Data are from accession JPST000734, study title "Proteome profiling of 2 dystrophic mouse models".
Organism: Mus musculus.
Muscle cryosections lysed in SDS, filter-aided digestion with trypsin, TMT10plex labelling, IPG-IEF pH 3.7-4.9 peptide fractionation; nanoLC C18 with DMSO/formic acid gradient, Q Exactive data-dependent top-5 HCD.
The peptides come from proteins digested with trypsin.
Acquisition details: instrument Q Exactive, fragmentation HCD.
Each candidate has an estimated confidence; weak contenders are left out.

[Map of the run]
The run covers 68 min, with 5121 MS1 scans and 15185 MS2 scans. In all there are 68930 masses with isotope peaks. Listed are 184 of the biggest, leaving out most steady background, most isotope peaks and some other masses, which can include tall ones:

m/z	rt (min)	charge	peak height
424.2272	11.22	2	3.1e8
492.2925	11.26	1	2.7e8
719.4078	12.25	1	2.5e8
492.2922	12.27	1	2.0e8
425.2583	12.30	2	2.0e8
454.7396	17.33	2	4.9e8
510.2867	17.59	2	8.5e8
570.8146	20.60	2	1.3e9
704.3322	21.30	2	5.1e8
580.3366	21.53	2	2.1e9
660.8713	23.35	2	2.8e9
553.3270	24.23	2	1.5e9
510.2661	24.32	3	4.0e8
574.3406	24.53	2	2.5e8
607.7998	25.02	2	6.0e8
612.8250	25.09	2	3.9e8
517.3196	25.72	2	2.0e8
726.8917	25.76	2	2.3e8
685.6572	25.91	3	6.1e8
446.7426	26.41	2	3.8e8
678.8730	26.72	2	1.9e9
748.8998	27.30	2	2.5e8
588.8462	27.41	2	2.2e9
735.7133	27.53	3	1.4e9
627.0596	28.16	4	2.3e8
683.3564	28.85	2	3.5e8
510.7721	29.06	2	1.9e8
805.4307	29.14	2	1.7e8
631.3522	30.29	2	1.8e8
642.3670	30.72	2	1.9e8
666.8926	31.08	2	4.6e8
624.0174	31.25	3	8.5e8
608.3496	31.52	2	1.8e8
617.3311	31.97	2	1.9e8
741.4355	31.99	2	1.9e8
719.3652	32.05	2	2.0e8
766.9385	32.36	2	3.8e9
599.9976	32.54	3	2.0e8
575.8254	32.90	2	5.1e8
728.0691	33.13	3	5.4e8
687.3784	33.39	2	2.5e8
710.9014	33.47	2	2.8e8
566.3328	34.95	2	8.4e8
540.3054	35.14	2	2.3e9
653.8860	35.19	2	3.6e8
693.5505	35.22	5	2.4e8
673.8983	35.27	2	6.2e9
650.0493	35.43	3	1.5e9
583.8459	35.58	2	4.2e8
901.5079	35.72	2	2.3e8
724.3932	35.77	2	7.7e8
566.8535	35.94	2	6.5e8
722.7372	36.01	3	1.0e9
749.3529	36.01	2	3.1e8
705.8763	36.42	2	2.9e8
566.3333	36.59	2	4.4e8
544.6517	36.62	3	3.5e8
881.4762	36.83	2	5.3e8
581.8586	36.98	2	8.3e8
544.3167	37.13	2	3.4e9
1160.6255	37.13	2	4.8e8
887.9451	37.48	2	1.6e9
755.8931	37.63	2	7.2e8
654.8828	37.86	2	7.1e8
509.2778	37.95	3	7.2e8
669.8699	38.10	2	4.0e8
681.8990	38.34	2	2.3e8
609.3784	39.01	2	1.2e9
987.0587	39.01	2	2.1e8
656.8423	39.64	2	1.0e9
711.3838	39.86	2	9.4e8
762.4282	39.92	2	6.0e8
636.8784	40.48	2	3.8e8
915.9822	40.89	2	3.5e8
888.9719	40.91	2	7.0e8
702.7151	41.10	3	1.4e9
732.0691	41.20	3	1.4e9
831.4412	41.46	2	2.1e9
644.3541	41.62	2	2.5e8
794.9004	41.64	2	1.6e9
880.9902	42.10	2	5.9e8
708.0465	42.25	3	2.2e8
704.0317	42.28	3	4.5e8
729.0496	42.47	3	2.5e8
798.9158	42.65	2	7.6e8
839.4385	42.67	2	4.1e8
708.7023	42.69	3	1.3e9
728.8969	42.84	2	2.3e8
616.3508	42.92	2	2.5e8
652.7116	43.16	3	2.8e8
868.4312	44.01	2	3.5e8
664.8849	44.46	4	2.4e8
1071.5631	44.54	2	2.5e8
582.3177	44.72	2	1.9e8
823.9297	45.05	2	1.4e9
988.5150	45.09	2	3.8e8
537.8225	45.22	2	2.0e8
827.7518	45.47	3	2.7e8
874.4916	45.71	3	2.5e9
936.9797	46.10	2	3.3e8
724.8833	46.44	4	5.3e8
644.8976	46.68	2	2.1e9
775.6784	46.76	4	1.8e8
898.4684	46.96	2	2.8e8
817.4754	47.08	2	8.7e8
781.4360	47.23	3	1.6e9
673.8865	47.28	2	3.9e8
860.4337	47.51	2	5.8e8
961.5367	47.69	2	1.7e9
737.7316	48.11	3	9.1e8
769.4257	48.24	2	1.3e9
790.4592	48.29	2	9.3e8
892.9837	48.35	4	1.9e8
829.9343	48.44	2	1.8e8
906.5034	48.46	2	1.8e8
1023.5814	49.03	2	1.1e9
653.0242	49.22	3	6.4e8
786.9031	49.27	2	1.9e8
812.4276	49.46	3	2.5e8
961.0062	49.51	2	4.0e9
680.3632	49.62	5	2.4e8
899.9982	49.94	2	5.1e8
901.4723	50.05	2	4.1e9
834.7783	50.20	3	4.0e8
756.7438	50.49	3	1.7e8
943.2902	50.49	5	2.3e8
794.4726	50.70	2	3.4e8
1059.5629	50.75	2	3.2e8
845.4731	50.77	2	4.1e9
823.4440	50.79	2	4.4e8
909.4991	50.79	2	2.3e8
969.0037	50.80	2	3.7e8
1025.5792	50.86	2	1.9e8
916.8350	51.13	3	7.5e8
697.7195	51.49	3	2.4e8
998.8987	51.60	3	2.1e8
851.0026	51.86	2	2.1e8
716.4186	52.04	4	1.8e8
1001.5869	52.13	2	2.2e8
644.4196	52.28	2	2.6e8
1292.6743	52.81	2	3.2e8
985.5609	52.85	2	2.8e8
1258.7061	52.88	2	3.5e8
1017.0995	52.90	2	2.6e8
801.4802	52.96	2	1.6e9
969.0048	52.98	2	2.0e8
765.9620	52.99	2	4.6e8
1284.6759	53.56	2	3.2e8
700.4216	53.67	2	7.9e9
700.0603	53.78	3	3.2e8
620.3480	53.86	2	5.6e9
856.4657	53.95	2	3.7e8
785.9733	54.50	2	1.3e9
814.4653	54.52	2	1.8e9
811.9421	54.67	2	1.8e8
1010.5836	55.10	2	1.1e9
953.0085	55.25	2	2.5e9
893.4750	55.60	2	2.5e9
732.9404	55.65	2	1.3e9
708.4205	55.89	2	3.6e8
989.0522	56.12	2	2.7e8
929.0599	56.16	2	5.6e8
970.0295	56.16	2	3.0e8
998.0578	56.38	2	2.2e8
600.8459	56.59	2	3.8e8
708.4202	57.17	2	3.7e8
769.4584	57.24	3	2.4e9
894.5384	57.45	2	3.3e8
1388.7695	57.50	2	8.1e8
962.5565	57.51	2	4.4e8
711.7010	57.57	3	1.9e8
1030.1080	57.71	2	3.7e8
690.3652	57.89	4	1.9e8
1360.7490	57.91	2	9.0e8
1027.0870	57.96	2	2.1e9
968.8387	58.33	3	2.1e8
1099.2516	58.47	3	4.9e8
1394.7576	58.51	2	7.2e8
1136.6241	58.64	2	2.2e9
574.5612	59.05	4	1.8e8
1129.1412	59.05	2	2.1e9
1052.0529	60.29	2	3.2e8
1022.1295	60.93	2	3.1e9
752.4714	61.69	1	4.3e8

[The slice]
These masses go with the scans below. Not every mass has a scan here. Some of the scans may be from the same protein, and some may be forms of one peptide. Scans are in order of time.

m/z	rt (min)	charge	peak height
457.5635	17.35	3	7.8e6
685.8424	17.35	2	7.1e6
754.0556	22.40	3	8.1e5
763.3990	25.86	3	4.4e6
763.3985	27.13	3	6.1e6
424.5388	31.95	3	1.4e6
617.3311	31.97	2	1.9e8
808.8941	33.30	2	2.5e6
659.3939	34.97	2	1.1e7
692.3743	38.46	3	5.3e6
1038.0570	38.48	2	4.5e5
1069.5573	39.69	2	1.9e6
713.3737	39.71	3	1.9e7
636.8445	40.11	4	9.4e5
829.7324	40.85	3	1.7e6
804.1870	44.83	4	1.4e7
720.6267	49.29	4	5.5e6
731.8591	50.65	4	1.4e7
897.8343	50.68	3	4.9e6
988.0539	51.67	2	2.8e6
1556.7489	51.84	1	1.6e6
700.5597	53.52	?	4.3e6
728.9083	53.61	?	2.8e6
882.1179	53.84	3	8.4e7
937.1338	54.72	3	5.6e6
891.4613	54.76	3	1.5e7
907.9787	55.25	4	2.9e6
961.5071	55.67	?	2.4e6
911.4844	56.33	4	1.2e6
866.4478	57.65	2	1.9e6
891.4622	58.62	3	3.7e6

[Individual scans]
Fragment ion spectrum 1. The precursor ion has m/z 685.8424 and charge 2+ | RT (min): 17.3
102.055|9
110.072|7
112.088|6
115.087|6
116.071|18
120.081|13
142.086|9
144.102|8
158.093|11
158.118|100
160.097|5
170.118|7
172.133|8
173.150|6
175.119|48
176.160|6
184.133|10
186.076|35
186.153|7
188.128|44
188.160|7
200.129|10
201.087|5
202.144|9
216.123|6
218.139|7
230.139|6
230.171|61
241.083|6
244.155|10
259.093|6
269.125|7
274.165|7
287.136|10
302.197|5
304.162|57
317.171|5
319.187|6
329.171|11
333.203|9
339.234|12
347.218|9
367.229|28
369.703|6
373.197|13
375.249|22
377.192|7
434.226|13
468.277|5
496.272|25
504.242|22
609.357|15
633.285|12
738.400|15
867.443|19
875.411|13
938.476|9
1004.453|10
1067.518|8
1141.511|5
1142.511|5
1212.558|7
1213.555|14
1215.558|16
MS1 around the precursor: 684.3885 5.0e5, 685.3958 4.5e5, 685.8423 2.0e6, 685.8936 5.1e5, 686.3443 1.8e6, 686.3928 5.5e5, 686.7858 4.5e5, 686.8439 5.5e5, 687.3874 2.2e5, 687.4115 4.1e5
Fragment assignments:
imm(E) 102.055
imm(H) 110.072
imm(R-NH3) 112.088
y1-NH3 158.093
y1 175.119
whole tag 230.171
y2-NH3 287.136
y2 304.162
a1 339.234
b1 367.229
b4++ 369.703
b5++ 434.226
a2 468.277
b2 496.272
y4 504.242
b3 609.357
y5 633.285
b4 738.400
b5 867.443
y7 875.411
b6 938.476
y8 1004.453
b7 1067.518
Potential peptides:
#1 [TMT6plex]-HELEEAEER (0.99)
Source protein: Myosin-4 (Myh4, Q5SX39) (or a close relative)

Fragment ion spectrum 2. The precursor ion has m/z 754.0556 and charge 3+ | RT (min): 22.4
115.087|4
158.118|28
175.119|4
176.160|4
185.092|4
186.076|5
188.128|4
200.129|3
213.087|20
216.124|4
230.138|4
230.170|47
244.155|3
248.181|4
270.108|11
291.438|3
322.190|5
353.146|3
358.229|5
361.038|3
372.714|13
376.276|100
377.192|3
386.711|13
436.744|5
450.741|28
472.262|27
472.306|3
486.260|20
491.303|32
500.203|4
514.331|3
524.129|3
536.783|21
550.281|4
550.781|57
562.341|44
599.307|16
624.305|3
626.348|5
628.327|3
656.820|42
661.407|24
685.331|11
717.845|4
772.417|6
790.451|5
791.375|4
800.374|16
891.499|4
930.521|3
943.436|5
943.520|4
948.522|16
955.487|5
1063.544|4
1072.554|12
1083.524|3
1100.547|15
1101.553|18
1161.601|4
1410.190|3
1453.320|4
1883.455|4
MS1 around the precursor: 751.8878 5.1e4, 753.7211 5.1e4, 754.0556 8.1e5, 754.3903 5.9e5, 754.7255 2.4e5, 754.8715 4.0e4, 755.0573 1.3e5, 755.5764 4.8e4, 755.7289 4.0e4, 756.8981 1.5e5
Fragment assignments:
internal PD-CO 185.092
internal PD 213.087
whole tag 230.170
internal PDG 270.108
b3++ 322.190
b1 358.229
y1 376.276
b4++ 386.711
b5++ 450.741
b6++ 486.260
y2 491.303
internal PDGTE 500.203
b2 514.331
b7++ 550.781
y3 562.341
b8++ 599.307
b3-NH3 626.348
b9++ 656.820
y4 661.407
b10++ 685.331
b4 772.417
y5 790.451
b12-H2O++ 791.375
b12++ 800.374
y6 891.499
y7 948.522
y8 1063.544
a7 1072.554
b7-NH3 1083.524
b7 1100.547
b7 isotope 1101.553
Potential peptides:
#1 [TMT6plex]-QREEQAEPDGTEVADK[TMT6plex] (0.99)
Source protein: Myosin-4 (Myh4, Q5SX39) (or a close relative)

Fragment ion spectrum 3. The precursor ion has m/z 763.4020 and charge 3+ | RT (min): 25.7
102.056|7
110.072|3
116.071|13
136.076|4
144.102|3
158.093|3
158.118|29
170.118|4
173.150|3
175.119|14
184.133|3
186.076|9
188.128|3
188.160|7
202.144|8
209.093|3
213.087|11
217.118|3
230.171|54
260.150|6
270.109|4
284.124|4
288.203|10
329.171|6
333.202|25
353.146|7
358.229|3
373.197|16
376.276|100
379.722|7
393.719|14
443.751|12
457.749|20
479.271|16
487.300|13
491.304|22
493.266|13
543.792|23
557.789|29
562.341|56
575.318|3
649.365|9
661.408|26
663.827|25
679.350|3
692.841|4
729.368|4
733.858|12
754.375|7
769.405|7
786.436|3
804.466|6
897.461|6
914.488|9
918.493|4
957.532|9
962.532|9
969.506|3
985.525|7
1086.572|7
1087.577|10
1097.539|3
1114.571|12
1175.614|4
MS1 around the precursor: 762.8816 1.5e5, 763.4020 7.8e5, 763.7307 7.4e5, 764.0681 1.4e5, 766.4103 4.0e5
Fragment assignments:
imm(E) 102.056
internal PD 213.087
whole tag 230.171
internal PDG 270.109
b1 358.229
y1 376.276
b4++ 393.719
b5++ 457.749
y2 491.304
b6++ 493.266
b7++ 557.789
y3 562.341
y4 661.408
b9++ 663.827
b11-H2O++ 733.858
b4-NH3 769.405
b4 786.436
y5 804.466
b5-NH3 897.461
b5 914.488
a6 957.532
y7 962.532
b6 985.525
a7 1086.572
b7-NH3 1097.539
b7 1114.571
Potential peptides:
#1 [TMT6plex]-QRE[Methyl]EQAEPDGTE[Methyl]VADK[TMT6plex] (0.45)
#2 [TMT6plex]-QREE[Methyl]QAEPDGTE[Methyl]VADK[TMT6plex] (0.45)
The peaks do not settle the modification site.
Source protein: Myosin-4 (Myh4, Q5SX39) (or a close relative)

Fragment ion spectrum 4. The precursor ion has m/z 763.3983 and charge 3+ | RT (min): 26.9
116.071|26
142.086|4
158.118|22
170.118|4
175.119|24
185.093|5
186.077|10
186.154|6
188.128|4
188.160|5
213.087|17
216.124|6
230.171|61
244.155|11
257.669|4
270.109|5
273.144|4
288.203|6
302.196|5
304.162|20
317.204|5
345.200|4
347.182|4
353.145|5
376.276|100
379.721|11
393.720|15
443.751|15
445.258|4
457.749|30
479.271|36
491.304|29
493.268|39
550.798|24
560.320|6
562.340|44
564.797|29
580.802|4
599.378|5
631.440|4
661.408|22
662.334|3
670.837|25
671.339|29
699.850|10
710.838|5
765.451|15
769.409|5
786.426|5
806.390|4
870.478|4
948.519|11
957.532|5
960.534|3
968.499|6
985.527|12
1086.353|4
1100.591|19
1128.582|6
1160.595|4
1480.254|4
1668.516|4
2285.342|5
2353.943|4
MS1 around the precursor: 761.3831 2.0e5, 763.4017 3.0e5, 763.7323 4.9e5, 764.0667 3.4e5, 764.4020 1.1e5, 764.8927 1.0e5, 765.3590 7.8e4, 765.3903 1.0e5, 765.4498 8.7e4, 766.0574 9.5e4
Fragment assignments:
internal PD-CO 185.093
internal PD 213.087
whole tag 230.171
b2++ 257.669
internal PDG 270.109
y1 376.276
b4++ 393.720
b5++ 457.749
y2 491.304
b6++ 493.268
y3 562.340
b7++ 564.797
y9++ 580.802
y4 661.408
b9++ 670.837
b9++ isotope 671.339
b4-NH3 769.409
b4 786.426
y7 948.519
a6 957.532
b6-NH3 968.499
b6 985.527
a7 1100.591
b7 1128.582
y9 1160.595
Potential peptides:
#1 [TMT6plex]-QRE[Methyl]EQAE[Methyl]PDGTEVADK[TMT6plex] (0.45)
#2 [TMT6plex]-QREE[Methyl]QAE[Methyl]PDGTEVADK[TMT6plex] (0.45)
The peaks do not settle the modification site.
Source protein: Myosin-4 (Myh4, Q5SX39) (or a close relative)

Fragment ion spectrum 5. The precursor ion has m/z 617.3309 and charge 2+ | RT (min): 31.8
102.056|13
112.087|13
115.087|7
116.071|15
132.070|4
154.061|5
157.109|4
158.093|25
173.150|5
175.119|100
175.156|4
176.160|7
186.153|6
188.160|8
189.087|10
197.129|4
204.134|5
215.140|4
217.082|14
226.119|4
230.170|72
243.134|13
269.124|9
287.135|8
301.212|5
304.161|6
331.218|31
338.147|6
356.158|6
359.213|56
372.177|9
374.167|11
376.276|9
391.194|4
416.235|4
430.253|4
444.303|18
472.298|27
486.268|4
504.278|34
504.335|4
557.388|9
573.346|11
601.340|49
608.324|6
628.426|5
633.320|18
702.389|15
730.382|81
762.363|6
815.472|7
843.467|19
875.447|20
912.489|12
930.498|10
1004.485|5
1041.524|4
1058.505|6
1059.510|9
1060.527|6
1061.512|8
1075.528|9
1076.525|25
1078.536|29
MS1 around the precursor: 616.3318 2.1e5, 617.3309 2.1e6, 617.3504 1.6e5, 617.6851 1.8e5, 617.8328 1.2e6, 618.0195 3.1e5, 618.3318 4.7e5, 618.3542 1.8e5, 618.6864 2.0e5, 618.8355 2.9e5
Fragment assignments:
imm(E) 102.056
imm(R-NH3) 112.087
y1-H2O 157.109
y1-NH3 158.093
y1 175.119
internal SE-CO 189.087
internal LE-CO 215.140
internal SE 217.082
whole tag 230.170
internal LE 243.134
y2-NH3 287.135
y2 304.161
a1 331.218
b1 359.213
internal LEE 372.177
y3-NH3 374.167
y3 391.194
a2 444.303
b2 472.298
y4-H2O 486.268
y4 504.278
a3 573.346
b3 601.340
p-H2O++ 608.324
y5 633.320
a4 702.389
b4 730.382
y6 762.363
a5 815.472
b5 843.467
y7 875.447
b6-H2O 912.489
b6 930.498
b7-H2O 1041.524
Potential peptides:
#1 [TMT6plex]-ELEEISER (0.50)
#2 [TMT6plex]-ELEELSER (0.50)
The I/L forms fit the peaks equally well.
Source protein: Myosin-4 (Myh4, Q5SX39) (or a close relative)

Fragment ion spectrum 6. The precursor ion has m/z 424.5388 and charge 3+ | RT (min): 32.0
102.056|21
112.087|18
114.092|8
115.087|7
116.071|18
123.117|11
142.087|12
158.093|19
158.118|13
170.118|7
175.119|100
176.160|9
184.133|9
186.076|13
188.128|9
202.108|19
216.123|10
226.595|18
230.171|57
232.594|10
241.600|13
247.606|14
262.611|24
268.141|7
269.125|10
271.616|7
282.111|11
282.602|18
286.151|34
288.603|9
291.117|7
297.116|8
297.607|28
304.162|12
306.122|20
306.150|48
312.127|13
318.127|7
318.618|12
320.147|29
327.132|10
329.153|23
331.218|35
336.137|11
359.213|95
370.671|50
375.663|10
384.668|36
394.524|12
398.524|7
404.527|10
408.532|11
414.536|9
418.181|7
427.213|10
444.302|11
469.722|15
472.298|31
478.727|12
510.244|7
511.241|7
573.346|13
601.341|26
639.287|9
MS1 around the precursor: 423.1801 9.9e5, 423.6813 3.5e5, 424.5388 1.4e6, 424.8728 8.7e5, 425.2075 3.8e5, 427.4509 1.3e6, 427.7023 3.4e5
Fragment assignments:
imm(E) 102.056
imm(R-NH3) 112.087
y1-NH3 158.093
y1 175.119
whole tag 230.171
y2-H2O 286.151
y2 304.162
y5-H2O++ 327.132
a1 331.218
y5++ 336.137
b1 359.213
a2 444.302
b2 472.298
a3 573.346
b3 601.341
Potential peptides:
#1 [TMT6plex]-ELEEISER plus a calcium ion in place of two protons (+37.947 Da), site not determined (0.45)
#2 [TMT6plex]-ELEELSER + a calcium ion in place of two protons (+37.947 Da) (site open) (0.45)
The I/L forms fit the peaks equally well.
Source protein: Myosin-4 (Myh4, Q5SX39) (or a close relative)

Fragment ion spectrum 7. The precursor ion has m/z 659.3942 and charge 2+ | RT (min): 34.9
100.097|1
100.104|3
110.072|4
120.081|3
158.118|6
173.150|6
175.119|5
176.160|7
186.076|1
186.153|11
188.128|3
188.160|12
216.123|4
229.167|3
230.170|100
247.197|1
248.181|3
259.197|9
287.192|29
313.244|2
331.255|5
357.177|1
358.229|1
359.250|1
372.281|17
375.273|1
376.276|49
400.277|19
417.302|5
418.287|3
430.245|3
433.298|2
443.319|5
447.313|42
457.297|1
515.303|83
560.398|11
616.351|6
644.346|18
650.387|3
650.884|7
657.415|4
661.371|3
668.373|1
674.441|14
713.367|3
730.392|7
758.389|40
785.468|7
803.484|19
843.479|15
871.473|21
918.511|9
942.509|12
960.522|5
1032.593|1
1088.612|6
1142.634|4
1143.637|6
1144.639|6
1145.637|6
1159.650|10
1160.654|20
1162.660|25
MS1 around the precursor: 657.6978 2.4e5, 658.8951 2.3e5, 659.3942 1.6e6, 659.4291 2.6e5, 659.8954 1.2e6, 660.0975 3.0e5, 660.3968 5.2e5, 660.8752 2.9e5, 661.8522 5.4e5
Fragment assignments:
whole tag 230.170
a1 259.197
b1 287.192
internal ENI 357.177
y1-NH3 359.250
a2 372.281
y1 376.276
b2 400.277
y2 447.313
b3 515.303
y3 560.398
a4 616.351
b4 644.346
p-H2O++ 650.387
p-NH3++ 650.884
y4-NH3 657.415
y4 674.441
a5 730.392
b5 758.389
y5-H2O 785.468
y5 803.484
a6 843.479
b6 871.473
y6 918.511
b7 942.509
Potential peptides:
#1 [TMT6plex]-GLDENIAK[TMT6plex] (0.99)
Source protein: Myosin-4 (Myh4, Q5SX39) (or a close relative)

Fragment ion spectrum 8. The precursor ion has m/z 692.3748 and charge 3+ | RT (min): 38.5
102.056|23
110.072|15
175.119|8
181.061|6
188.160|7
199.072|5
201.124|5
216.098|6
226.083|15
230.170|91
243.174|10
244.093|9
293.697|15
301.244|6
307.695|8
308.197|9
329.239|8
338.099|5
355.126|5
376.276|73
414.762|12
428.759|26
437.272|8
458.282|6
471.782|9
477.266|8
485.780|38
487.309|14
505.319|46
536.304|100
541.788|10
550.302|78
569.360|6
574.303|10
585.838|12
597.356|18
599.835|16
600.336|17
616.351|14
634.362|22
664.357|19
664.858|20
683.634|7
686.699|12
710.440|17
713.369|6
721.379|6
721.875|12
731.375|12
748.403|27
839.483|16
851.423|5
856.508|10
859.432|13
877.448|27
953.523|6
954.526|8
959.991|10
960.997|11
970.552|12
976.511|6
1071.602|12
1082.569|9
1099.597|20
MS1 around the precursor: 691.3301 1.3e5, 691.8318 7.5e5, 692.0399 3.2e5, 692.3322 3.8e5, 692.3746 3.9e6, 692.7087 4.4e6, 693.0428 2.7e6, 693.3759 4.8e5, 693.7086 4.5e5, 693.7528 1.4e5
Fragment assignments:
imm(E) 102.056
internal EN-CO 216.098
internal EN-H2O 226.083
whole tag 230.170
b2++ 243.174
internal EN 244.093
a1 301.244
b3++ 307.695
b1 329.239
y1 376.276
b5++ 428.759
b6-NH3++ 477.266
b6++ 485.780
y2-H2O 487.309
y2 505.319
b7-NH3++ 541.788
b7++ 550.302
b3-NH3 597.356
b8++ 599.835
b8++ isotope 600.336
y3-H2O 616.351
y3 634.362
b9++ 664.357
b9++ isotope 664.858
p-NH3+++ 686.699
b4-NH3 710.440
b10++ 721.379
y10++ 731.375
y4 748.403
b5-NH3 839.483
b5 856.508
y5-H2O 859.432
y5 877.448
b6-NH3 953.523
b6 970.552
y6 976.511
a7 1071.602
b7-NH3 1082.569
b7 1099.597
Potential peptides:
#1 [TMT6plex]-VRELENEVENEQ[Deamidated]K[TMT6plex] (0.99)
Source protein: Myosin-4 (Myh4, Q5SX39)

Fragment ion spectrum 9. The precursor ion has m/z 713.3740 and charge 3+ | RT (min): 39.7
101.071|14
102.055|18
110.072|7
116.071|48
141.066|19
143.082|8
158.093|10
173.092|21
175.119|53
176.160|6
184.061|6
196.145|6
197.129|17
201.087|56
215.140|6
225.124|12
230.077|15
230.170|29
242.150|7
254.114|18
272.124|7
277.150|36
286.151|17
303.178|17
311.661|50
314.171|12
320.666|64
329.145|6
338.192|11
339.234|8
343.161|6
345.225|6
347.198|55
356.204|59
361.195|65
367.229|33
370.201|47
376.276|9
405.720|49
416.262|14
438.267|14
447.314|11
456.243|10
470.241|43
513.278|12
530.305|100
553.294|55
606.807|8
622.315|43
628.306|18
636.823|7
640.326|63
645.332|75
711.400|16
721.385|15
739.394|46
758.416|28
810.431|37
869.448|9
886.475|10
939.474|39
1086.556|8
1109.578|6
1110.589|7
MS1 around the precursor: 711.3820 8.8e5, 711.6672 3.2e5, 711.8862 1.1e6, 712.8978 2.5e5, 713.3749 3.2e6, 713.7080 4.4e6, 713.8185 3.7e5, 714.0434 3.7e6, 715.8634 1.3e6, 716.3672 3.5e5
Fragment assignments:
imm(Q) 101.071
imm(E) 102.055
imm(H) 110.072
y1-NH3 158.093
internal AE-CO 173.092
y1 175.119
internal AE 201.087
internal DN 230.077
whole tag 230.170
internal QI 242.150
internal E[Methyl]Q-H2O 254.114
internal E[Methyl]Q 272.124
b3++ 277.150
y2-NH3 286.151
y2 303.178
b4-H2O++ 311.661
internal AEL 314.171
b4++ 320.666
internal GE[Methyl]Q 329.145
a1 339.234
internal IDN 343.161
b5-H2O++ 361.195
b1 367.229
b5++ 370.201
b6++ 405.720
y3 416.262
b2 438.267
internal IDNL 456.243
b7++ 470.241
y4-NH3 513.278
y4 530.305
b3 553.294
b4-H2O 622.315
y5-NH3 628.306
b4 640.326
y5 645.332
a5 711.400
b5-H2O 721.385
b5 739.394
y6 758.416
b6 810.431
y7-NH3 869.448
y7 886.475
b7 939.474
y9 1086.556
b9 1109.578
b9 isotope 1110.589
Potential peptides:
#1 [TMT6plex]-HADSVAELGE[Methyl]QIDNLQR (0.90)
Source protein: Myosin-4 (Myh4, Q5SX39) (or a close relative)

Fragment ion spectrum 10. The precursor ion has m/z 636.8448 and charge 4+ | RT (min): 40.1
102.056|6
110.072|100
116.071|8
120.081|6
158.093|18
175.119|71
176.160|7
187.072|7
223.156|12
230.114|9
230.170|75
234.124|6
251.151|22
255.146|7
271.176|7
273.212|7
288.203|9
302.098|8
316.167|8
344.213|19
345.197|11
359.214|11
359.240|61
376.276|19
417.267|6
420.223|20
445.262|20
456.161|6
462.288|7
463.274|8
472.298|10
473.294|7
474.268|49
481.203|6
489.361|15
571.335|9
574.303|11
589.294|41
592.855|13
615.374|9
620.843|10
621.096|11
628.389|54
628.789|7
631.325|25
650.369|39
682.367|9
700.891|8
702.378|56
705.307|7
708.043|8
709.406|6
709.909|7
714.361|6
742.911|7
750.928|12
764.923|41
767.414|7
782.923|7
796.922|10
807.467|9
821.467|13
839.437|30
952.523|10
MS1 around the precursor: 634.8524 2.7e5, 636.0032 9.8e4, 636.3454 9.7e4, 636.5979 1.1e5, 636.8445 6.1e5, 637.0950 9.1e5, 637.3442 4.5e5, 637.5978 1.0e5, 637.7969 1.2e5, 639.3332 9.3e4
Fragment assignments:
imm(H) 110.072
y1-NH3 158.093
y1 175.119
internal Q[Deamidated]G 187.072
internal LH-CO 223.156
internal TQ 230.114
whole tag 230.170
internal LH 251.151
y2-NH3 271.176
y2 288.203
internal DDA 302.098
b1 344.213
y3 359.240
a2 417.267
y7++ 420.223
b2 445.262
internal K[TMT6plex]D 473.294
y4 474.268
internal HLDD 481.203
b3 574.303
y5 589.294
p-CH4SO++++ 620.843
p-CH4SO++++ isotope 621.096
b4 631.325
b8++ 682.367
y6 702.378
b5-CH4SO 714.361
b10++ 796.922
y7 839.437
y8 952.523
Potential peptides:
#1 [TMT6plex]-NTQ[Deamidated]GM[Oxidation]LK[TMT6plex]DTQLHLDDALR (0.95)
Source protein: Myosin-4 (Myh4, Q5SX39)

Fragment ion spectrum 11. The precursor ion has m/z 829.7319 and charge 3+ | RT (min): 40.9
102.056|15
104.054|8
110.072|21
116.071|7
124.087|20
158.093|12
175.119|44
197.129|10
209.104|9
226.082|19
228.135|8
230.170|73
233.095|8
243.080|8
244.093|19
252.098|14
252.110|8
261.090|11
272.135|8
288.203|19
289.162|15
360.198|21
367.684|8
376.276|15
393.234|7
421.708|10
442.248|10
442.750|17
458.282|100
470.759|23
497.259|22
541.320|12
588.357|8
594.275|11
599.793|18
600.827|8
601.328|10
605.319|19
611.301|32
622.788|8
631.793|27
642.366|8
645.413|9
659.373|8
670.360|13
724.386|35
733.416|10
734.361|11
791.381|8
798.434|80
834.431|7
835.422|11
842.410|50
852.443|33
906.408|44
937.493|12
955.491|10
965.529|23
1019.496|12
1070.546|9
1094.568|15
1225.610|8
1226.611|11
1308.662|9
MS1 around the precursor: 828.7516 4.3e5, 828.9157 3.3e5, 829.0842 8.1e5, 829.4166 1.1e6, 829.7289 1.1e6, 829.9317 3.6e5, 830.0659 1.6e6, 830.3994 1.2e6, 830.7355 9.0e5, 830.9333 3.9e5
Fragment assignments:
imm(E) 102.056
imm(M) 104.054
imm(H) 110.072
y1-NH3 158.093
y1 175.119
internal HA 209.104
internal NE-H2O 226.082
internal LN 228.135
whole tag 230.170
internal EM-CO 233.095
internal EM-H2O 243.080
internal NE 244.093
internal NH 252.110
internal EM 261.090
y2-NH3 272.135
y2 289.162
y3 360.198
b3++ 367.684
b1 458.282
y4 497.259
b2-CH4SO 541.320
y5-NH3 594.275
b2 605.319
y5 611.301
b8-H2O++ 622.788
b8++ 631.793
b3-CH4SO 670.360
y6 724.386
b3 734.361
b4 791.381
y7-NH3 835.422
b5-CH4SO 842.410
y7 852.443
b5 906.408
b6-CH4SO 955.491
y8 965.529
b6 1019.496
y9 1094.568
y10 1225.610
y10 isotope 1226.611
Potential peptides:
#1 [TMT6plex]-K[Succinyl]M[Oxidation]EGDLNEMEIQLNHANR (0.90)
Source protein: Myosin-4 (Myh4, Q5SX39) (or a close relative)

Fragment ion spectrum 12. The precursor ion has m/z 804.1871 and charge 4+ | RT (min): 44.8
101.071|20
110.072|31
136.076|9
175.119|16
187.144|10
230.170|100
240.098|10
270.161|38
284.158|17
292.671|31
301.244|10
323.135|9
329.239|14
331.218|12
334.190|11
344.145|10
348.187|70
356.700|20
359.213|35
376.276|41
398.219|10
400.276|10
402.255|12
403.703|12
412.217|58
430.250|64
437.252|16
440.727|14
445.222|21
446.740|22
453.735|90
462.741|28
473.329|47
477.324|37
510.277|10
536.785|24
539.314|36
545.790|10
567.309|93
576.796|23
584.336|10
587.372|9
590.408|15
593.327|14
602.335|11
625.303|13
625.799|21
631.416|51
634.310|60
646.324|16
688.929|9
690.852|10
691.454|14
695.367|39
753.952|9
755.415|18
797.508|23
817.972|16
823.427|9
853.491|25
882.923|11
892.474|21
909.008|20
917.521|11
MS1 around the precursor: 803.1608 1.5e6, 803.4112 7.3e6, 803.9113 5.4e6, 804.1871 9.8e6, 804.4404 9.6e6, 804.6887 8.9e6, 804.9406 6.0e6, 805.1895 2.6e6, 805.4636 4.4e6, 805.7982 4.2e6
Fragment assignments:
imm(Q) 101.071
imm(H) 110.072
whole tag 230.170
b3++ 284.158
a1 331.218
internal LDD 344.145
b4++ 348.187
b1 359.213
y1 376.276
a2 402.255
b5-NH3++ 403.703
b5++ 412.217
b2 430.250
b6-H2O++ 453.735
b6++ 462.741
y2 477.324
b7-H2O++ 510.277
a3 539.314
b3 567.309
b8++ 576.796
y3 590.408
internal EDK[TMT6plex] 602.335
b9-H2O++ 625.303
b9-NH3++ 625.799
y7++ 631.416
b9++ 634.310
y8++ 688.929
b10++ 690.852
y4 691.454
b4 695.367
y10++ 817.972
b5 823.427
y11++ 853.491
y12-NH3++ 909.008
y12++ 917.521
Potential peptides:
#1 [TMT6plex]-EAHQQTLDDLQAEEDK[TMT6plex]VNTLTK[TMT6plex] (0.99)
Source protein: Myosin-4 (Myh4, Q5SX39) (or a close relative)

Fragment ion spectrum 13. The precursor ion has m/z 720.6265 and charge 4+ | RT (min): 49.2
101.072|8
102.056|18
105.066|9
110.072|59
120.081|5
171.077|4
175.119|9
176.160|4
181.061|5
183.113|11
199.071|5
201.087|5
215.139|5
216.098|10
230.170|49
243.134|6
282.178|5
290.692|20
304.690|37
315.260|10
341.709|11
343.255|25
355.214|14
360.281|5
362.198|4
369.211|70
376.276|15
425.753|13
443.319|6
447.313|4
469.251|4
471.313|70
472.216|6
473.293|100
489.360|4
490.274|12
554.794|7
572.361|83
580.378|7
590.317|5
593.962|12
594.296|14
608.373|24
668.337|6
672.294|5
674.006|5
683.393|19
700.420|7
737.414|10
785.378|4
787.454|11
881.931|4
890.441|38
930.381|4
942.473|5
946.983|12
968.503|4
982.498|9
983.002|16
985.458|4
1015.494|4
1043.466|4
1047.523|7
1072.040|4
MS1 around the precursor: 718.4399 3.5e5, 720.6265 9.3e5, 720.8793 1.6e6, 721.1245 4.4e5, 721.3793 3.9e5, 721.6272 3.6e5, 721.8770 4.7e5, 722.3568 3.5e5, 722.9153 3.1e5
Fragment assignments:
imm(Q) 101.072
imm(E) 102.056
imm(H) 110.072
internal EA 201.087
internal EL-CO 215.139
internal SQ 216.098
whole tag 230.170
internal EL 243.134
b3++ 304.690
a1 315.260
b1 343.255
b4++ 369.211
y1 376.276
b5++ 425.753
a2 443.319
b2 471.313
internal ERAD 472.216
y2 473.293
b6++ 490.274
b7++ 554.794
y3 572.361
a3 580.378
b8++ 590.317
b13+++ 593.962
b13+++ isotope 594.296
b3 608.373
y4-NH3 683.393
y4 700.420
b4 737.414
y5 787.454
b13-NH3++ 881.931
b13++ 890.441
b14++ 946.983
b15++ 982.498
b15++ isotope 983.002
y16++ 1015.494
y17++ 1072.040
Potential peptides:
#1 [TMT6plex]-IQHELEEAEERADIAESQVN[Ammonia-loss]K[TMT6plex] (0.35)
#2 [TMT6plex]-LQHELEEAEERADIAESQVN[Ammonia-loss]K[TMT6plex] (0.35)
The I/L forms fit the peaks equally well.
Source protein: Myosin-4 (Myh4, Q5SX39) (or a close relative), if the peptide is right

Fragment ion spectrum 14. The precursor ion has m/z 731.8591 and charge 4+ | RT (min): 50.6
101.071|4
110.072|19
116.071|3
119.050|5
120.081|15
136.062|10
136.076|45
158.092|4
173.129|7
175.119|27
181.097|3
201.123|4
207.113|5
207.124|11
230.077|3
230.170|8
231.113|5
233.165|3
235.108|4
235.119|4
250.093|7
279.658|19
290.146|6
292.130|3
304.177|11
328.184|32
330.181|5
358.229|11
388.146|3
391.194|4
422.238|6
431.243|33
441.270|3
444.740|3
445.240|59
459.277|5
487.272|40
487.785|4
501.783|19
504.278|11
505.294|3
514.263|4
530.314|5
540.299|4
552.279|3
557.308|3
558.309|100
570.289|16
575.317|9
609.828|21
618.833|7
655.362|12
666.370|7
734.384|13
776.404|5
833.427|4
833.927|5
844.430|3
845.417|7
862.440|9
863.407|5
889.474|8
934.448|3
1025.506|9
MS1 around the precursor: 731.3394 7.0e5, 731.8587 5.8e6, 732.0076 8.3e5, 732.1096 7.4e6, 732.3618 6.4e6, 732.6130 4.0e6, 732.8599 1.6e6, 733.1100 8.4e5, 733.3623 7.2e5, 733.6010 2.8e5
Fragment assignments:
imm(Q) 101.071
imm(H) 110.072
imm(F) 120.081
imm(Y) 136.076
internal SI-CO 173.129
internal SI 201.123
internal FS-CO 207.113
internal PH-CO 207.124
internal DN 230.077
whole tag 230.170
internal FS 235.108
internal PH 235.119
y2 290.146
internal YQ 292.130
b1 358.229
y3-NH3 388.146
b6++ 445.240
a2 459.277
b2 487.272
b7++ 501.783
a3 530.314
b3-H2O 540.299
b3 558.309
b8++ 575.317
b9-H2O++ 609.828
b9++ 618.833
b4 655.362
b10-H2O++ 666.370
b12++ 776.404
b13++ 833.427
b13++ isotope 833.927
b6 889.474
Potential peptides:
#1 [TMT6plex]-QEAPPHIFSISDNAYQFMLTDRD (0.99)
Source protein: a variant or close relative of Myosin-4 (Myh4, Q5SX39)

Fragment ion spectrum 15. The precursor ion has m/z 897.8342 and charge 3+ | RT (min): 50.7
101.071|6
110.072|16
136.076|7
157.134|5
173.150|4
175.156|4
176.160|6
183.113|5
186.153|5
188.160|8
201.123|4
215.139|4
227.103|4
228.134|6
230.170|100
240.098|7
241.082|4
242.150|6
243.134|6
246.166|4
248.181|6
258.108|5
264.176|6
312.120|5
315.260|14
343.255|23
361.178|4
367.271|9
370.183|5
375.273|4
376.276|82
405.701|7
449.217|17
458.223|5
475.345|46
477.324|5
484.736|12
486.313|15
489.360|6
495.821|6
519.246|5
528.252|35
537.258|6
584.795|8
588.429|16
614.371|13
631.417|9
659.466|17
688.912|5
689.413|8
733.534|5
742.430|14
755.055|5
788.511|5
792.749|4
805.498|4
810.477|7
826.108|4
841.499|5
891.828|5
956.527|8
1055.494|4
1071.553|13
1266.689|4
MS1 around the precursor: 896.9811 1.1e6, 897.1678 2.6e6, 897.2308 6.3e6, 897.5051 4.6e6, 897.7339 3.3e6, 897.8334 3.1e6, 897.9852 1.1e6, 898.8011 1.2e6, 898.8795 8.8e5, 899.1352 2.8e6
Fragment assignments:
imm(Q) 101.071
whole tag 230.170
a1 315.260
b1 343.255
y2++ 367.271
y1 376.276
internal SLEQ 458.223
b2 486.313
y4++ 495.821
b3 614.371
y8++ 688.912
y8++ isotope 689.413
y2 733.534
b4 742.430
p-H2O+++ 891.828
Potential peptides:
#1 [TMT6plex]-LE[Methyl]QQTDDLEGSLEQEK[TMT6plex]K[TMT6plex] (0.90)
Source protein: a variant or close relative of Myosin-4 (Myh4, Q5SX39)

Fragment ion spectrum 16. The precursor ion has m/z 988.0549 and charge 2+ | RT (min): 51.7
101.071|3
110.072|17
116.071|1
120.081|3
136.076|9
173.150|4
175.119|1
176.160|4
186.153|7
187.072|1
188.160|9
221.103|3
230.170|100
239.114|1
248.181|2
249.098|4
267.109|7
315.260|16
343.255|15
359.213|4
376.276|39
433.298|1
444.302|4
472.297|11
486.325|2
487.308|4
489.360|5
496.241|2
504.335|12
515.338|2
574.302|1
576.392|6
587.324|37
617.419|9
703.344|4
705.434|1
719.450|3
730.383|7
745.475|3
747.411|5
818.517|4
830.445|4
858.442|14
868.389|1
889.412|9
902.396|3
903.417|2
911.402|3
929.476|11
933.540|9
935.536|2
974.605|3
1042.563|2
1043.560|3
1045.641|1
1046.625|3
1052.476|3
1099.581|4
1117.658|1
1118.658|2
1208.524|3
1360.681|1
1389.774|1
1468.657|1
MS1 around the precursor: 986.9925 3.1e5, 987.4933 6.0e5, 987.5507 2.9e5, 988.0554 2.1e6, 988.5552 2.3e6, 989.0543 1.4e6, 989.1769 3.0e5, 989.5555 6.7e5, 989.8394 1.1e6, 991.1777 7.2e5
Fragment assignments:
imm(Q) 101.071
whole tag 230.170
a1 315.260
b1 343.255
y1 376.276
a2 444.302
b2 472.297
y2-H2O 486.325
y2-NH3 487.308
y2 504.335
b3 587.324
y3 617.419
b4 730.383
y4 745.475
a5 830.445
b5 858.442
b6 929.476
y6 933.540
b7 1042.563
y7 1046.625
b8 1099.581
y8 1117.658
Potential peptides:
#1 [TMT6plex]-IEDE[Methyl]QALGMQLQK[TMT6plex] (0.90)
Source protein: Myosin-4 (Myh4, Q5SX39) (or a close relative)

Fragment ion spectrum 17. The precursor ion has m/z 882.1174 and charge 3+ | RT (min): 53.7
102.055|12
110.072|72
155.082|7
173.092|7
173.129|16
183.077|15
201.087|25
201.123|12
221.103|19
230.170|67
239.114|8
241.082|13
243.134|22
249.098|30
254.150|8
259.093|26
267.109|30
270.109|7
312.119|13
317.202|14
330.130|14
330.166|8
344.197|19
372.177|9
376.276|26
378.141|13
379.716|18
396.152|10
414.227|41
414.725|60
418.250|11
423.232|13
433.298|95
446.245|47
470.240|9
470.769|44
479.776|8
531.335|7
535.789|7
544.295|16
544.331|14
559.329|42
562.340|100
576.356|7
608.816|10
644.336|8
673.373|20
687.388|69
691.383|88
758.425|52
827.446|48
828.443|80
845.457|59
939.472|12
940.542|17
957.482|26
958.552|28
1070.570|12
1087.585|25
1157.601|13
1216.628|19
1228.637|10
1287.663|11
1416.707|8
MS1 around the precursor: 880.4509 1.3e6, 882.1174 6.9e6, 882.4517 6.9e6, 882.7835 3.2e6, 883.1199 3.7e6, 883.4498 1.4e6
Fragment assignments:
imm(E) 102.055
imm(H) 110.072
internal EA-CO 173.092
internal SL-CO 173.129
internal EA-H2O 183.077
internal EA 201.087
internal SL 201.123
whole tag 230.170
internal EH-CO 239.114
internal EE-H2O 241.082
internal EL 243.134
internal EH-H2O 249.098
internal EE 259.093
internal EH 267.109
internal EEA-H2O 312.119
b1 317.202
internal EEA 330.130
internal SLE 330.166
internal LEE 372.177
y1 376.276
internal EHE-H2O 378.141
internal EHE 396.152
y5++ 414.725
a2 418.250
y2 433.298
b2 446.245
y6-H2O++ 470.240
a3 531.335
y7++ 535.789
y3-H2O 544.331
b3 559.329
y3 562.340
y4-H2O 673.373
b4 687.388
y4 691.383
b5 758.425
b6-H2O 827.446
y5 828.443
b6 845.457
y6-H2O 939.472
y6 957.482
y7 1070.570
b8 1087.585
y8 1157.601
b9 1216.628
y9 1228.637
b10 1287.663
b11 1416.707
Potential peptides:
#1 [TMT6plex]-SELQASLEEAEASLEHEEGK[TMT6plex] (0.99)
Source protein: Myosin-4 (Myh4, Q5SX39)

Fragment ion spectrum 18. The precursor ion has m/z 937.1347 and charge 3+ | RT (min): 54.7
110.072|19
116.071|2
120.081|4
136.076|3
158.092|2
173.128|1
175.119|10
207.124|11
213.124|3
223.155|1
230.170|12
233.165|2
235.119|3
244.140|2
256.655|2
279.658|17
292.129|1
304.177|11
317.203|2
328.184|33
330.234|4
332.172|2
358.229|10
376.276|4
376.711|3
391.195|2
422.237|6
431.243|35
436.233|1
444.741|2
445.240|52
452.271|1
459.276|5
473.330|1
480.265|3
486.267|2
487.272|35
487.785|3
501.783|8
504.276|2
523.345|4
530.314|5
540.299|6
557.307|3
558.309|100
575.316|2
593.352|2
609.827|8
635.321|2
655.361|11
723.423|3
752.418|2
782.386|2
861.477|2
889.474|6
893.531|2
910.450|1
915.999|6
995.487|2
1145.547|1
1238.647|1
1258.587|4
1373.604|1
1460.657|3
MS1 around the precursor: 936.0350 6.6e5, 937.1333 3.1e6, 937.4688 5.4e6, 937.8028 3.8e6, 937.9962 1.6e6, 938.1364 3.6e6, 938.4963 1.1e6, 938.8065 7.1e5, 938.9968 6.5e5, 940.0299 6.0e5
Relative to scan 14, this peptide measures about 115.03 Da lighter. Recurring here: that scan's b1, b2, b3, b4, b6, b6++, b7++ and b8++. Shifted by that mass: that scan's y2 to 175.119 (y1 here).
Fragment assignments:
imm(H) 110.072
imm(F) 120.081
imm(Y) 136.076
y1-NH3 158.092
y1 175.119
internal PH-CO 207.124
whole tag 230.170
internal PH 235.119
internal YQ 292.129
a1 330.234
internal PPH 332.172
b1 358.229
y3 391.195
b6-H2O++ 436.233
b6++ 445.240
a2 459.276
y4-H2O 486.267
b2 487.272
b7++ 501.783
y4 504.276
a3 530.314
b3-H2O 540.299
b3 558.309
b8++ 575.316
b9-H2O++ 609.827
y5 635.321
b4 655.361
b5 752.418
y6 782.386
a6 861.477
b6 889.474
y7 910.450
y10 1258.587
y11 1373.604
y12 1460.657
Potential peptides:
#1 [TMT6plex]-QEAPPHIFSISDNAYQFMLTDR (0.99)
Source protein: Myosin-4 (Myh4, Q5SX39) (or a close relative)

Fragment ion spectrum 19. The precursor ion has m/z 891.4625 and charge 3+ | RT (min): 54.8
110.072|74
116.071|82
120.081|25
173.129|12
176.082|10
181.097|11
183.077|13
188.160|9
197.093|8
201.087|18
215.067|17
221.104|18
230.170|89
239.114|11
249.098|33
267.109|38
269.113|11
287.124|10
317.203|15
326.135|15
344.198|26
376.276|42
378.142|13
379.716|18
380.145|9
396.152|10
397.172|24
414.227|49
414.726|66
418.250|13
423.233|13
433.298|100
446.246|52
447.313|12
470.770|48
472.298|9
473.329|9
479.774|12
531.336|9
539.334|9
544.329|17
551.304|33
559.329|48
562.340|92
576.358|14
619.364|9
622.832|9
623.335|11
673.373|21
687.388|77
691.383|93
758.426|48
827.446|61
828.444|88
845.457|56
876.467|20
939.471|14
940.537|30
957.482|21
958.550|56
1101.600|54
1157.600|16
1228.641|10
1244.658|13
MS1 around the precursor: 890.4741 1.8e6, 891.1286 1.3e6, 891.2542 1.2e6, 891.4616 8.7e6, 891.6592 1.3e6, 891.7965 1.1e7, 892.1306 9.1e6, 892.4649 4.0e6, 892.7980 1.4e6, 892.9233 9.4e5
Compared with scan 17, the neutral mass is about 28.04 Da heavier. Recurring here: scan 17's y2, y3, y4, y5, y5++, y6, y8 and y9. Shifted by that mass: scan 17's b9 to 1244.658.
Fragment assignments:
imm(H) 110.072
internal AE-H2O 183.077
internal AE 201.087
whole tag 230.170
internal EH-CO 239.114
internal EH-H2O 249.098
internal EH 267.109
internal E[Methyl]E[Methyl]-H2O 269.113
internal E[Methyl]E[Methyl] 287.124
b1 317.203
y1 376.276
internal EHE-H2O 378.142
internal EHE 396.152
y5++ 414.726
a2 418.250
y2 433.298
b2 446.246
a3 531.336
y3-H2O 544.329
b3 559.329
y3 562.340
y4-H2O 673.373
b4 687.388
y4 691.383
b5 758.426
b6-H2O 827.446
y5 828.444
b6 845.457
y6-H2O 939.471
b7-H2O 940.537
y6 957.482
b7 958.550
b8 1101.600
y8 1157.600
y9 1228.641
b9 1244.658
Potential peptides:
#1 [TMT6plex]-SELQASLE[Methyl]E[Methyl]AEASLEHEEGK[TMT6plex] (0.90)
Source protein: Myosin-4 (Myh4, Q5SX39)

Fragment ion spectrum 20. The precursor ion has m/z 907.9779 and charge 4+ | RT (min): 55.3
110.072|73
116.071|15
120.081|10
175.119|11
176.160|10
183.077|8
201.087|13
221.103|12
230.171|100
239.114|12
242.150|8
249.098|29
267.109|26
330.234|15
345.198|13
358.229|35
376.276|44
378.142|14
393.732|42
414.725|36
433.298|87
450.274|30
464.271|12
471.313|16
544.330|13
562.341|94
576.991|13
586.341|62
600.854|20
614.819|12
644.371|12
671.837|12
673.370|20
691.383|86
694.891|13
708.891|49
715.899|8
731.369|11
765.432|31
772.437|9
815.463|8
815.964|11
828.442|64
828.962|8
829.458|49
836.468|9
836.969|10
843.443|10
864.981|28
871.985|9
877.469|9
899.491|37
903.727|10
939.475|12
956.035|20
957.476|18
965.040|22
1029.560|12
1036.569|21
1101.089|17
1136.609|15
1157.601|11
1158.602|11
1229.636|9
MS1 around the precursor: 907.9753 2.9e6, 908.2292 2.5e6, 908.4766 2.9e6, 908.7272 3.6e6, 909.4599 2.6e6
Against scan 19, this peptide measures about 956.52 Da heavier. Shared peaks include that scan's y1, y2, y3, y4, y5, y5++ and y8.
Fragment assignments:
imm(H) 110.072
internal EA-H2O 183.077
internal EA 201.087
whole tag 230.171
internal EH-CO 239.114
internal LQ 242.150
internal EH-H2O 249.098
internal EH 267.109
a1 330.234
b1 358.229
y1 376.276
y5++ 414.725
y2 433.298
b2 471.313
y3-H2O 544.330
y3 562.341
b3 586.341
b6++ 600.854
y9++ 614.819
b7++ 644.371
y4-H2O 673.370
y4 691.383
b8++ 708.891
b9++ 765.432
y5 828.442
b10++ 829.458
b5 843.443
b11++ 864.981
b12-H2O++ 899.491
p-NH3++++ 903.727
y6-H2O 939.475
b13-H2O++ 956.035
b13++ 965.040
b14++ 1036.569
b15++ 1101.089
b16++ 1136.609
y8 1157.601
y8 isotope 1158.602
Potential peptides:
#1 [TMT6plex]-QIDQEK[TMT6plex]SELQASLE[Methyl]EAEASLEHEEGK[TMT6plex] (0.55)
#2 [TMT6plex]-QIDQEK[TMT6plex]SELQASLEE[Methyl]AEASLEHEEGK[TMT6plex] (0.35)
The peaks do not settle the modification site.
Source protein: Myosin-4 (Myh4, Q5SX39)

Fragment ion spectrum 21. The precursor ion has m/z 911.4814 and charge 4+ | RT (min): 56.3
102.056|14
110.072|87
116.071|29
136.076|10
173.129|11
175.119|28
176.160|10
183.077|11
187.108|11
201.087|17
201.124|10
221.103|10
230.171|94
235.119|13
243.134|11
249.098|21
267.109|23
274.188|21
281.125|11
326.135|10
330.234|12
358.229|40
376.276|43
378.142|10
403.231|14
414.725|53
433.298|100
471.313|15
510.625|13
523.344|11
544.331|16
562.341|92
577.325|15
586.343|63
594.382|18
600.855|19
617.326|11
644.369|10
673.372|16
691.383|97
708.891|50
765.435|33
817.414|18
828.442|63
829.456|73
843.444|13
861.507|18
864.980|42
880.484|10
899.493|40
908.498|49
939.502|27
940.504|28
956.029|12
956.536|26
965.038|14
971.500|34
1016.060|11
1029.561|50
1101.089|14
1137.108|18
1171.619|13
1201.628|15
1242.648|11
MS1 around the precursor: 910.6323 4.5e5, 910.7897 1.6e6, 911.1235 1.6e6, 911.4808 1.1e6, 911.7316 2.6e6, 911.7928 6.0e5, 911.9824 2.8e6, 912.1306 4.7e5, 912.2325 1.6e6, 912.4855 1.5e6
Against scan 19, this peptide measures about 970.53 Da heavier. Shared peaks include that scan's y1, y2, y3, y4, y5 and y5++.
Fragment assignments:
imm(E) 102.056
imm(H) 110.072
internal SL-CO 173.129
internal AE-H2O 183.077
internal AE 201.087
internal SL 201.124
whole tag 230.171
internal EL 243.134
internal HE-H2O 249.098
internal HE 267.109
internal E[Methyl]H 281.125
a1 330.234
b1 358.229
y1 376.276
y5++ 414.725
y2 433.298
b2 471.313
y3-H2O 544.331
y3 562.341
b3 586.343
b6++ 600.855
b7++ 644.369
y4-H2O 673.372
y4 691.383
b8++ 708.891
b9++ 765.435
y5 828.442
b10++ 829.456
b5 843.444
b11++ 864.980
b12-H2O++ 899.493
b12++ 908.498
b13-H2O++ 956.029
b13-H2O++ isotope 956.536
b13++ 965.038
y6 971.500
b14++ 1029.561
b15++ 1101.089
y8 1171.619
y9 1242.648
Potential peptides:
#1 [TMT6plex]-QIDQEK[TMT6plex]SELQASLEE[Methyl]AEASLE[Methyl]HEEGK[TMT6plex] (0.70)
#2 [TMT6plex]-QIDQEK[TMT6plex]SELQASLE[Methyl]EAEASLE[Methyl]HEEGK[TMT6plex] (0.10)
#3 [TMT6plex]-QIDQEK[TMT6plex]SELQASLEEAE[Methyl]ASLE[Methyl]HEEGK[TMT6plex] (0.10)
The peaks do not settle the modification site.
Source protein: Myosin-4 (Myh4, Q5SX39)

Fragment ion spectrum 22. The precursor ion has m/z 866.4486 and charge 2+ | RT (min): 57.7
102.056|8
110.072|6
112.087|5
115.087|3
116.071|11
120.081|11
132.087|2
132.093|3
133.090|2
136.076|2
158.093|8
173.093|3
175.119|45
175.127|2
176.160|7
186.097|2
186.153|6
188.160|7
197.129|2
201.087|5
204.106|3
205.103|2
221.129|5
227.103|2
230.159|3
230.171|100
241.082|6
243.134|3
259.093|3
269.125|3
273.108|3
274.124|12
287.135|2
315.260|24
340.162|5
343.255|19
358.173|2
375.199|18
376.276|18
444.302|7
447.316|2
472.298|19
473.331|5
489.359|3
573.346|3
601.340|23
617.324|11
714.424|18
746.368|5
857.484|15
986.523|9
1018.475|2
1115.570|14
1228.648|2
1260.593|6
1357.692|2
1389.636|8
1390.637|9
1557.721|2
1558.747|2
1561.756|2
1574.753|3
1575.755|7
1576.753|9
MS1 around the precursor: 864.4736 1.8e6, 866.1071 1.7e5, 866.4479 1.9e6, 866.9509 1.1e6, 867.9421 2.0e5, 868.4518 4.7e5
Fragment assignments:
imm(E) 102.056
imm(R-NH3) 112.087
y1-NH3 158.093
internal EA-CO 173.093
y1 175.119
internal EA 201.087
whole tag 230.171
internal EE-H2O 241.082
internal EL 243.134
internal EE 259.093
internal E[Methyl]E 273.108
y2-NH3 287.135
a1 315.260
b1 343.255
y3-NH3 358.173
y3 375.199
a2 444.302
b2 472.298
a3 573.346
b3 601.340
y5 617.324
b4 714.424
y6 746.368
b5 857.484
b6 986.523
y8 1018.475
b7 1115.570
b8 1228.648
y10 1260.593
b9 1357.692
y11 1389.636
y11 isotope 1390.637
Potential peptides:
#1 [TMT6plex]-IEELE[Methyl]EEIEAER (0.45)
#2 [TMT6plex]-IEELE[Methyl]EELEAER (0.45)
The I/L forms fit the peaks equally well.
Source protein: Myosin-4 (Myh4, Q5SX39) (or a close relative)

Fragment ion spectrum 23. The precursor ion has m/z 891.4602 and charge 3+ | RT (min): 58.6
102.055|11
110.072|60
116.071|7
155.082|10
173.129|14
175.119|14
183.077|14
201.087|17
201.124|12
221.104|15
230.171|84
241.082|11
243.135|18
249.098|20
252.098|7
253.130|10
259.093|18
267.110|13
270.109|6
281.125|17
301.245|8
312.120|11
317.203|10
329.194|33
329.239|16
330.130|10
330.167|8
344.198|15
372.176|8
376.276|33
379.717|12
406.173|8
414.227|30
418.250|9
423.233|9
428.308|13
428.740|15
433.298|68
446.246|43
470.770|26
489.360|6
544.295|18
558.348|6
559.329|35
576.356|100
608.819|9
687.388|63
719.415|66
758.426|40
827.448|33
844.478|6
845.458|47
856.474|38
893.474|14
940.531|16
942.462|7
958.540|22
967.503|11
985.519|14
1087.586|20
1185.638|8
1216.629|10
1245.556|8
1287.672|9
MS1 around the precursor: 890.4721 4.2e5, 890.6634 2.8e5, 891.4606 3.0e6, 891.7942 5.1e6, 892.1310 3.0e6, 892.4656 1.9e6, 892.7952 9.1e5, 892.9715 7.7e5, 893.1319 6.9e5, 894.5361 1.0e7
The same precursor as scan 19, but 4 min later. A modification may sit on another residue here, which would move the fragments between the two sites. Shared peaks include scan 19's b2, b3, b4, b5, b6, b7, y1 and y2.
Fragment assignments:
imm(E) 102.055
imm(H) 110.072
internal SL-CO 173.129
internal EA-H2O 183.077
internal EA 201.087
internal SL 201.124
whole tag 230.171
internal EE-H2O 241.082
internal EL 243.135
internal EH-H2O 249.098
internal HE[Methyl]-CO 253.130
internal EE 259.093
internal EH 267.110
internal HE[Methyl] 281.125
internal EEA-H2O 312.120
b1 317.203
internal EEA 330.130
internal SLE 330.167
internal LEE 372.176
y1 376.276
a2 418.250
y5++ 428.740
y2 433.298
b2 446.246
y3-H2O 558.348
b3 559.329
y3 576.356
b4 687.388
y4 719.415
b5 758.426
b6-H2O 827.448
b6 845.458
y5 856.474
b7-H2O 940.531
b7 958.540
y6-H2O 967.503
y6 985.519
b8 1087.586
y8 1185.638
b9 1216.629
b10 1287.672
Potential peptides:
#1 [TMT6plex]-SELQASLEEAEASLEHE[Methyl]E[Methyl]GK[TMT6plex] (0.90)
Source protein: Myosin-4 (Myh4, Q5SX39)

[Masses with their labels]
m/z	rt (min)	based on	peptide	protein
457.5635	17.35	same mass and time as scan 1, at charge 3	[TMT6plex]-HELEEAEER	Myh4 (or a close relative)
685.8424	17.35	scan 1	[TMT6plex]-HELEEAEER	Myh4 (or a close relative)
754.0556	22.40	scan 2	[TMT6plex]-QREEQAEPDGTEVADK[TMT6plex]	Myh4 (or a close relative)
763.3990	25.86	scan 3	[TMT6plex]-QRE[Methyl]EQAEPDGTE[Methyl]VADK[TMT6plex] (site uncertain)	Myh4 (or a close relative)
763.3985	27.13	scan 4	[TMT6plex]-QRE[Methyl]EQAE[Methyl]PDGTEVADK[TMT6plex] (site uncertain)	Myh4 (or a close relative)
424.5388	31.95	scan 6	[TMT6plex]-ELEEISER plus a calcium ion in place of two protons (+37.947 Da), site not determined (I or L uncertain)	Myh4 (or a close relative)
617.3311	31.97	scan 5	[TMT6plex]-ELEEISER (I or L uncertain)	Myh4 (or a close relative)
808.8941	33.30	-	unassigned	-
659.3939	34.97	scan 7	[TMT6plex]-GLDENIAK[TMT6plex]	Myh4 (or a close relative)
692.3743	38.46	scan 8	[TMT6plex]-VRELENEVENEQ[Deamidated]K[TMT6plex]	Myh4
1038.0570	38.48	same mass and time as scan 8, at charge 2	[TMT6plex]-VRELENEVENEQ[Deamidated]K[TMT6plex]	Myh4
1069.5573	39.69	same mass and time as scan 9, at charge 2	[TMT6plex]-HADSVAELGE[Methyl]QIDNLQR	Myh4 (or a close relative)
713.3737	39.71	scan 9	[TMT6plex]-HADSVAELGE[Methyl]QIDNLQR	Myh4 (or a close relative)
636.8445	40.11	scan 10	[TMT6plex]-NTQ[Deamidated]GM[Oxidation]LK[TMT6plex]DTQLHLDDALR	Myh4
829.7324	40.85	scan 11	[TMT6plex]-K[Succinyl]M[Oxidation]EGDLNEMEIQLNHANR	Myh4 (or a close relative)
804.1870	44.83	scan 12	[TMT6plex]-EAHQQTLDDLQAEEDK[TMT6plex]VNTLTK[TMT6plex]	Myh4 (or a close relative)
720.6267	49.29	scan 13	[TMT6plex]-IQHELEEAEERADIAESQVN[Ammonia-loss]K[TMT6plex] (only a guess)	Myh4 (or a close relative), if the peptide is right
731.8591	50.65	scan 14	[TMT6plex]-QEAPPHIFSISDNAYQFMLTDRD	a variant or close relative of Myh4
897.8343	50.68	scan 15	[TMT6plex]-LE[Methyl]QQTDDLEGSLEQEK[TMT6plex]K[TMT6plex]	a variant or close relative of Myh4
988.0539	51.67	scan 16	[TMT6plex]-IEDE[Methyl]QALGMQLQK[TMT6plex]	Myh4 (or a close relative)
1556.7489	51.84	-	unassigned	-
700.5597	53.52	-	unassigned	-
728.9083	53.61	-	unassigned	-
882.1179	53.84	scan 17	[TMT6plex]-SELQASLEEAEASLEHEEGK[TMT6plex]	Myh4
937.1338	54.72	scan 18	[TMT6plex]-QEAPPHIFSISDNAYQFMLTDR	Myh4 (or a close relative)
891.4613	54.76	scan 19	[TMT6plex]-SELQASLE[Methyl]E[Methyl]AEASLEHEEGK[TMT6plex]	Myh4
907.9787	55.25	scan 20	[TMT6plex]-QIDQEK[TMT6plex]SELQASLE[Methyl]EAEASLEHEEGK[TMT6plex] (site uncertain)	Myh4
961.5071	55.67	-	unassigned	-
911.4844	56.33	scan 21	[TMT6plex]-QIDQEK[TMT6plex]SELQASLEE[Methyl]AEASLE[Methyl]HEEGK[TMT6plex] (site uncertain)	Myh4
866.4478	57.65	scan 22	[TMT6plex]-IEELE[Methyl]EEIEAER (I or L uncertain)	Myh4 (or a close relative)
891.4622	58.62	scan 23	[TMT6plex]-SELQASLEEAEASLEHE[Methyl]E[Methyl]GK[TMT6plex]	Myh4

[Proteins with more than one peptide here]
- Scans 1, 2, 3, 4, 5, 6, 7, 8, 9, 10, 11, 12, 14, 15, 16, 17, 18, 19, 20, 21, 22 and 23: 16 peptides of Myosin-4 (Myh4, Q5SX39) or of its close relatives. Scan 13 may belong here too.